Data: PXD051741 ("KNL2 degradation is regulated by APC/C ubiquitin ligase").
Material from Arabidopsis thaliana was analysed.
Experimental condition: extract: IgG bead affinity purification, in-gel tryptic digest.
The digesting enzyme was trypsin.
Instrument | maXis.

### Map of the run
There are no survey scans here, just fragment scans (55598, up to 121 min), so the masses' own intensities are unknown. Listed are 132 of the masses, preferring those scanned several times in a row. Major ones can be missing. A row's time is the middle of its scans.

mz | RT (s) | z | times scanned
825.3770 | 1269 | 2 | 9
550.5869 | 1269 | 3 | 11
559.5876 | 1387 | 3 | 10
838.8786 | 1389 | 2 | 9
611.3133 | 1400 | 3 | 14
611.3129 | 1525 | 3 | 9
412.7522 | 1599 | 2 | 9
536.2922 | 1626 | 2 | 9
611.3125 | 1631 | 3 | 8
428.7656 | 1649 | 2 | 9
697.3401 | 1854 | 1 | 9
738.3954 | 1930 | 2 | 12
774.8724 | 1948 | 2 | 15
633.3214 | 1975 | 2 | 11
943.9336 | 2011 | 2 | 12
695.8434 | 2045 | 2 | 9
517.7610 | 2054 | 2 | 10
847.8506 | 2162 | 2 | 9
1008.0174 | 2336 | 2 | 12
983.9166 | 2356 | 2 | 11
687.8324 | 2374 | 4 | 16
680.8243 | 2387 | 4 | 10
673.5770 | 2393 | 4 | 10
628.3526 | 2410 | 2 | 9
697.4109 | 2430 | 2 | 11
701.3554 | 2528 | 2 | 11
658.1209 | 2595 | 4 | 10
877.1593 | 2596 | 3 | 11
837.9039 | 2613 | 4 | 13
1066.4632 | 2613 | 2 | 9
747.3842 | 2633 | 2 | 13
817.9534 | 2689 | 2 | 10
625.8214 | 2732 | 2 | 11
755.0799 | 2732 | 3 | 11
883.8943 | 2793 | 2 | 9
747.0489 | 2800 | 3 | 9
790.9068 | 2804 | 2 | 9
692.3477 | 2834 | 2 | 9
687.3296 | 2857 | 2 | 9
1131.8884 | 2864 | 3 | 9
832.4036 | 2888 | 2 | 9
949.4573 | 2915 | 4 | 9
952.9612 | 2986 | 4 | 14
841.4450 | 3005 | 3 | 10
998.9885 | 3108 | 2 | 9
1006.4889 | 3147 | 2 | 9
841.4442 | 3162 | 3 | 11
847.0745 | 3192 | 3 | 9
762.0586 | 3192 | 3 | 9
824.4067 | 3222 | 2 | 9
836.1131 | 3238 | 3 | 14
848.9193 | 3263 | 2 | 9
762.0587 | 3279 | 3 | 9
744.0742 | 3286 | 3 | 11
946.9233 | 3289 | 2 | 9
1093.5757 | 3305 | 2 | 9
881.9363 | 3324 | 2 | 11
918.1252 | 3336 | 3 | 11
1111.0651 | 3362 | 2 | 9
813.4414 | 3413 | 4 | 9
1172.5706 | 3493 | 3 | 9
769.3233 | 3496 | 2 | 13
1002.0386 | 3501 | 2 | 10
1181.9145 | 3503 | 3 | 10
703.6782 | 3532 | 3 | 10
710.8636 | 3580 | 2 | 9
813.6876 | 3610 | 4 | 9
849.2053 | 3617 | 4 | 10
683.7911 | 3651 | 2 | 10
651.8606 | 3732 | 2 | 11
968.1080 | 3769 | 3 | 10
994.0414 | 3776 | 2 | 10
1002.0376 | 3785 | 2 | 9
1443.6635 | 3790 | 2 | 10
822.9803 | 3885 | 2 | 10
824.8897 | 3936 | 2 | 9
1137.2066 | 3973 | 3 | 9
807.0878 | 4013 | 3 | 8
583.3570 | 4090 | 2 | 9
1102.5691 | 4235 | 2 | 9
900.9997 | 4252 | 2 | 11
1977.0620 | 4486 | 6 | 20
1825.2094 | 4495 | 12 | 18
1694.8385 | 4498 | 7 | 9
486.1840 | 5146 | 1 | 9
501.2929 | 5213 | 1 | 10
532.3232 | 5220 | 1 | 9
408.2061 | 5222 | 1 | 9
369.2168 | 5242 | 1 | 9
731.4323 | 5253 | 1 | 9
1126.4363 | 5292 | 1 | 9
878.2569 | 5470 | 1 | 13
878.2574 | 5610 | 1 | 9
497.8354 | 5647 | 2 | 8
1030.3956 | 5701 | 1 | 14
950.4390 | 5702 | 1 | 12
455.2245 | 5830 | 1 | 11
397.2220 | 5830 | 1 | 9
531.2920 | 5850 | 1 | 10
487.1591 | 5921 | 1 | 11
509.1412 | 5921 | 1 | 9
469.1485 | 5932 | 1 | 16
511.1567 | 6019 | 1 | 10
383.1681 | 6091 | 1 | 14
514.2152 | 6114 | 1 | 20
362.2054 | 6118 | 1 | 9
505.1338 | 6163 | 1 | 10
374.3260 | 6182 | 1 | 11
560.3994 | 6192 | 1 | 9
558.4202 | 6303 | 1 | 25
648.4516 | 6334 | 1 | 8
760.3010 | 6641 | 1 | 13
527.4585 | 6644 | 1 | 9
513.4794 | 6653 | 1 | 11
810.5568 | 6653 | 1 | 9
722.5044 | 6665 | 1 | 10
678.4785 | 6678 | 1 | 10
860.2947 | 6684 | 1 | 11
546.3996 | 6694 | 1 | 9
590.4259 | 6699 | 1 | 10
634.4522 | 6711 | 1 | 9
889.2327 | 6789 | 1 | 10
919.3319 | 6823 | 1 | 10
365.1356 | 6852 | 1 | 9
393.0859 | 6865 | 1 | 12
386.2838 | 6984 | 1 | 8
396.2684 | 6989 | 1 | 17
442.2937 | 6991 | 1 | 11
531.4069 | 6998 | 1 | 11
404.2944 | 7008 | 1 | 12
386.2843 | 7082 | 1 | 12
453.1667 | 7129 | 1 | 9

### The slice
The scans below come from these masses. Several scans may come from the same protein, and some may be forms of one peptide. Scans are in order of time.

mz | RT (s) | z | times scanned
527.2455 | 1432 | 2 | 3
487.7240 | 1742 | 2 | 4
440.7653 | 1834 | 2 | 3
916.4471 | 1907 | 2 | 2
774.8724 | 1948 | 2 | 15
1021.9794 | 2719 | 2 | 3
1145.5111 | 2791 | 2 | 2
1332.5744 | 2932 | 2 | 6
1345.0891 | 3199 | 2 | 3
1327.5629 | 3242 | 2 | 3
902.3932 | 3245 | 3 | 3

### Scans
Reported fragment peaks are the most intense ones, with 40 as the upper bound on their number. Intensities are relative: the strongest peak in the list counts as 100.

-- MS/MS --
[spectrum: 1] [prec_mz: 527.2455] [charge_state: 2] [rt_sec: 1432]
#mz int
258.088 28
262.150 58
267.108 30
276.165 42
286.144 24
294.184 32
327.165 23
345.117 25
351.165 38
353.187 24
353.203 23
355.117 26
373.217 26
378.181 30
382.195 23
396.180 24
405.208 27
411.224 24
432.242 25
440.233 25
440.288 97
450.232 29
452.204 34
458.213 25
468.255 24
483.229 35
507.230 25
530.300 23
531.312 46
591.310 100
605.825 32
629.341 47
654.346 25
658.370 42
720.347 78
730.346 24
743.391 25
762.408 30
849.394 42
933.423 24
Potential peptides: {"GFEESVETR": "very high"}
Peaks accounted for: 591.310 is y5, 720.347 is y6, 849.394 is y7, 276.165 is y2, 405.208 is y3

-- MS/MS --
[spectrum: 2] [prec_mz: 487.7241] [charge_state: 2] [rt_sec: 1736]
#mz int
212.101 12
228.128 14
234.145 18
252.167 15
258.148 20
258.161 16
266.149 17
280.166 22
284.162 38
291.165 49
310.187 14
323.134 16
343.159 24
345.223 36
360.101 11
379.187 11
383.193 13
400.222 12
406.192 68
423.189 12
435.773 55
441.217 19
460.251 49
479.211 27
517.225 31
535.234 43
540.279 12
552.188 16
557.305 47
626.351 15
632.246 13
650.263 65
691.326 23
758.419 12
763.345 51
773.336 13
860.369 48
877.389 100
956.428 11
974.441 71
Potential peptides: {"PNLDEDGSK": "very high"}
Peaks accounted for: 877.389 is y8, 974.441 is p, 406.192 is y4, 650.263 is y6, 763.345 is y7, 291.165 is y3, 860.369 is y8-17, 535.234 is y5, 517.225 is y5-18, 479.211 is p-17(2+), 343.159 is internal-NLD, 234.145 is y2, 632.246 is y6-18, 423.189 is b4-17, 212.101 is b2, 360.101 is internal-DED

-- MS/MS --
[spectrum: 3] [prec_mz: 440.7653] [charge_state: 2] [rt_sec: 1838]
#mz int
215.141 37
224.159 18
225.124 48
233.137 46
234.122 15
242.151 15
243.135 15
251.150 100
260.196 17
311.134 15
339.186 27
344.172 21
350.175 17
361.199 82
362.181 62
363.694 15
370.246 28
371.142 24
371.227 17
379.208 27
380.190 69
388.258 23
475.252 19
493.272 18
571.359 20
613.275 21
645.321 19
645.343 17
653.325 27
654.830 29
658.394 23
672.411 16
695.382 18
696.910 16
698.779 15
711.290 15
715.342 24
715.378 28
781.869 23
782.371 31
Potential peptides: {"(+42.01)-SLHLQIK": "high"}
Peaks accounted for: 380.190 is b3, 362.181 is b3-18, 225.124 is b2-18, 215.141 is a2, 370.246 is y3-18, 379.208 is internal-HLQ, 388.258 is y3, 493.272 is b4, 371.227 is y3-17, 260.196 is y2, 243.135 is b2

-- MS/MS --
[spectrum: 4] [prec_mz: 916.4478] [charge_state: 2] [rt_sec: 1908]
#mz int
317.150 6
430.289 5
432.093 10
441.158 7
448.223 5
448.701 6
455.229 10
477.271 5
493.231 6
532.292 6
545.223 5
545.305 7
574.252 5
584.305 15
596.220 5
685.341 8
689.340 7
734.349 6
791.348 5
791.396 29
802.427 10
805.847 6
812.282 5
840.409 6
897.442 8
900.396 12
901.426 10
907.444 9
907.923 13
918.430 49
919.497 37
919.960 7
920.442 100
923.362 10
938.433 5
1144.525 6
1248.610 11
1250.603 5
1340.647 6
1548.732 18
Potential peptides: {"(+26.02)-EKSNVTETDIAEINDK": "very low"}
Peaks accounted for: 1548.732 is y14, 584.305 is b5, 907.923 is p-17(2+), 1248.610 is y11, 802.427 is y7, 907.444 is p-18(2+), 897.442 is b8-18, 685.341 is b6, 689.340 is y6

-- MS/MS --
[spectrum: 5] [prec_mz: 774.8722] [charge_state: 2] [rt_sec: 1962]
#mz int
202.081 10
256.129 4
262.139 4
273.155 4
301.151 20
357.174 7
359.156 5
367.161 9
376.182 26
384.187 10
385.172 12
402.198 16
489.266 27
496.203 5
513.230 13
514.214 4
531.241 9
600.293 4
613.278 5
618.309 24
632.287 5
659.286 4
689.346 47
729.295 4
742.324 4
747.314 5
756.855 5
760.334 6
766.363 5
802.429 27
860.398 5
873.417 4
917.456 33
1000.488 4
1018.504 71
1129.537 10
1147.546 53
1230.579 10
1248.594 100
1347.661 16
Potential peptides: {"SNVTETDIAEINDK": "very high"}
Peaks accounted for: 1248.594 is y11, 1018.504 is y9, 1147.546 is y10, 689.346 is y6, 917.456 is y8, 489.266 is y4, 802.429 is y7, 376.182 is y3, 618.309 is y5, 301.151 is b3, 1347.661 is y12, 402.198 is b4, 513.230 is b5-18, 385.172 is b4-17, 1230.579 is y11-18, 384.187 is b4-18, 1129.537 is y10-18, 202.081 is b2, 531.241 is b5, 357.174 is internal-EIN, 359.156 is y3-17, 766.363 is p-17(2+), 747.314 is b7, 860.398 is b8, 632.287 is b6, 600.293 is y5-18, 1000.488 is y9-18, 514.214 is b5-17, 273.155 is a3, 262.139 is y2

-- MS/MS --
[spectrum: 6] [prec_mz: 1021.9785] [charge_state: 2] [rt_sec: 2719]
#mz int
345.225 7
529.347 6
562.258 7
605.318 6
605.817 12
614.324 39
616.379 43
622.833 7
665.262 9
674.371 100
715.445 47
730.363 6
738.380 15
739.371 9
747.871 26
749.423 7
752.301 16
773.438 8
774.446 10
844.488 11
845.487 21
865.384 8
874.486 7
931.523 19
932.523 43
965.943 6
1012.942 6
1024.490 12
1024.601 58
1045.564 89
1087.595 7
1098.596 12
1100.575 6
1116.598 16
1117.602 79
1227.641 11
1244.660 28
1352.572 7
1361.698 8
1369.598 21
Potential peptides: {"FEGDSFGTDVNTVPSTIEK": "low"}
Peaks accounted for: 674.371 is y6, 1369.598 is b13, 773.438 is y7, 1352.572 is b13-17, 874.486 is y8, 1087.595 is y10

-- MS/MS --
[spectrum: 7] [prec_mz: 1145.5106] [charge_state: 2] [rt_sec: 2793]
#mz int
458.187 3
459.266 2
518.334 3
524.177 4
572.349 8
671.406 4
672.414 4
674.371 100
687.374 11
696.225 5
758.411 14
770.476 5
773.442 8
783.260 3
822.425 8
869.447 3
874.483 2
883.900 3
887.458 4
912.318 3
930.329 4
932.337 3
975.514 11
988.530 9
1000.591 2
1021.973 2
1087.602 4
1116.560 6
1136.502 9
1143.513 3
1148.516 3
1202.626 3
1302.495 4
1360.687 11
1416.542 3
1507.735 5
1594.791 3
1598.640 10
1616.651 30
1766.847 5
Potential peptides: {"SC(+57.02)FEGDSFGTDVNTVPSTIEK": "very high"}
Peaks accounted for: 674.371 is y6, 1616.651 is b15, 1360.687 is y13, 1598.640 is b15-18, 988.530 is y9, 1136.502 is p-18(2+), 773.442 is y7, 696.225 is b6, 1507.735 is y14, 1766.847 is y17, 1087.602 is y10, 1302.495 is b12, 930.329 is b8, 524.177 is b4, 912.318 is b8-18, 783.260 is b7, 1202.626 is y11, 1594.791 is y15, 1416.542 is b13, 1021.973 is y19(2+), 874.483 is y8

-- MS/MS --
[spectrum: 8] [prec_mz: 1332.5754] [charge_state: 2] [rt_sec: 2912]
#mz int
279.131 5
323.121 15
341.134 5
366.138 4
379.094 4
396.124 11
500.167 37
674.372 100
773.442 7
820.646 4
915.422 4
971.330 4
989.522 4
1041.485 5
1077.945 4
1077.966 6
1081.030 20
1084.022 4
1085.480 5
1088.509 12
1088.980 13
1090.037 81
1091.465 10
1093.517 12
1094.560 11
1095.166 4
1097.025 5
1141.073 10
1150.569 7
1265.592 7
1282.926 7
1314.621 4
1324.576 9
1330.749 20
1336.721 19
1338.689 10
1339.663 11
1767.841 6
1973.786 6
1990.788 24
Against scan 7, this peptide measures about 374.13 Da heavier. Recurring here: scan 7's y6 and y7. Moved by the same mass: scan 7's b15 to 1990.788 (b18 here).
Potential peptides: {"VC(+57.02)NSC(+57.02)FEGDSFGTDVN(+0.98)TVPSTIEK": "low"}
Peaks accounted for: 674.372 is y6, 1990.788 is b18, 773.442 is y7, 1973.786 is b18-17, 1767.841 is y17, 989.522 is y9

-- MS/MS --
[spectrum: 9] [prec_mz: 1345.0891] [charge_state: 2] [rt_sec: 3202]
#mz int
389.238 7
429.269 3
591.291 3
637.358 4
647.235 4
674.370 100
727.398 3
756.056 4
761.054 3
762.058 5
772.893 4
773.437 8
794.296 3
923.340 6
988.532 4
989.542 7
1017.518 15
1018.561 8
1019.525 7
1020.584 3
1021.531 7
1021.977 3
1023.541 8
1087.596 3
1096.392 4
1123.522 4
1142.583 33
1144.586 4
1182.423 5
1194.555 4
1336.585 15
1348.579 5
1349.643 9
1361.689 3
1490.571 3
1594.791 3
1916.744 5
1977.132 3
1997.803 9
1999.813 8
Potential peptides: {"(+26.02)-VC(+57.02)NSC(+57.02)FEGDSFGTDVNTVPSTIEK": "low"}
Peaks accounted for: 674.370 is y6, 1336.585 is p-17(2+), 1997.803 is b18-18, 773.437 is y7, 389.238 is y3, 923.340 is b7, 1916.744 is b17, 1182.423 is b10, 988.532 is y9, 647.235 is b5, 1594.791 is y15, 1087.596 is y10, 794.296 is b6, 1021.977 is y19(2+)

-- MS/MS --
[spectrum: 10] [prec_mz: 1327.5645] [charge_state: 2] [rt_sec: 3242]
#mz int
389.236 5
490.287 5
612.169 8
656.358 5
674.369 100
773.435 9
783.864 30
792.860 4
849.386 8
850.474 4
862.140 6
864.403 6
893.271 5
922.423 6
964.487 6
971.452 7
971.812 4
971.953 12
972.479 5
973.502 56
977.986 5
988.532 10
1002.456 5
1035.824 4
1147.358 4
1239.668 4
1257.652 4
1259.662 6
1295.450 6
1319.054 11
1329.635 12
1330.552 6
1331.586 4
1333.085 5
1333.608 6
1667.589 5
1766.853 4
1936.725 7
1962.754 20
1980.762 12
Potential peptides: {"VC(+47.98)NSC(+57.02)FEGDSFGTDVNTVPSTIEK": "very low"}
Peaks accounted for: 674.369 is y6, 1962.754 is b18-18, 1980.762 is b18, 1319.054 is p-17(2+), 988.532 is y9, 773.435 is y7, 612.169 is b5, 490.287 is y4, 389.236 is y3, 656.358 is y6-18, 1147.358 is b10, 1766.853 is y17

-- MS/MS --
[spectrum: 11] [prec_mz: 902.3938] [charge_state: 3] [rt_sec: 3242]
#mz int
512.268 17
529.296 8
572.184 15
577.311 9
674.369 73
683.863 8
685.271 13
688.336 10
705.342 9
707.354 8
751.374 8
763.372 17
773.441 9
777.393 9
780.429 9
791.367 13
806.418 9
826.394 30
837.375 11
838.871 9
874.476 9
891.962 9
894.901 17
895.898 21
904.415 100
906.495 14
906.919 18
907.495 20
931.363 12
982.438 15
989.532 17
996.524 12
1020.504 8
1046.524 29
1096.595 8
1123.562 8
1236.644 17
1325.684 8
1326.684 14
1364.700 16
Potential peptides: {"(+42.01)-VC(+57.02)NSC(+57.02)FEGDSFGTDVNTVPSTIEK": "very low"}
Peaks accounted for: 674.369 is y6, 577.311 is y5, 773.441 is y7, 874.476 is y8

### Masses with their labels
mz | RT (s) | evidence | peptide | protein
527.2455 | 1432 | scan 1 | GFEESVETR | KNL2
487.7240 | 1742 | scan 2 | PNLDEDGSK | KNL2
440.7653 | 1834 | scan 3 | (+42.01)-SLHLQIK | KNL2
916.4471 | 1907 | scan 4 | (+26.02)-EKSNVTETDIAEINDK (only a guess) | KNL2, if the peptide is right
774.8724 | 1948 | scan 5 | SNVTETDIAEINDK | KNL2
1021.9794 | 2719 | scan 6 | FEGDSFGTDVNTVPSTIEK (uncertain) | KNL2, if the peptide is right
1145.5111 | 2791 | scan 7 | SC(+57.02)FEGDSFGTDVNTVPSTIEK | KNL2
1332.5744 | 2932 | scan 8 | VC(+57.02)NSC(+57.02)FEGDSFGTDVN(+0.98)TVPSTIEK (uncertain) | KNL2, if the peptide is right
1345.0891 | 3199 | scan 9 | (+26.02)-VC(+57.02)NSC(+57.02)FEGDSFGTDVNTVPSTIEK (only a guess) | KNL2, if the peptide is right
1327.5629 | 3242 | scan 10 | VC(+47.98)NSC(+57.02)FEGDSFGTDVNTVPSTIEK (only a guess) | KNL2, if the peptide is right
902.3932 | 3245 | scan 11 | (+42.01)-VC(+57.02)NSC(+57.02)FEGDSFGTDVNTVPSTIEK (only a guess) | KNL2, if the peptide is right

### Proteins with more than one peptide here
- Scans 1, 2, 3, 5 and 7: 5 peptides of Kinetochore-associated protein KNL-2 homolog (KNL2, F4KCE9). These scans cover residues 4-12, 42-50, 115-135, 162-175 and 190-196 of its 598 residues. Scans 4, 6, 8, 9, 10 and 11 may belong here too.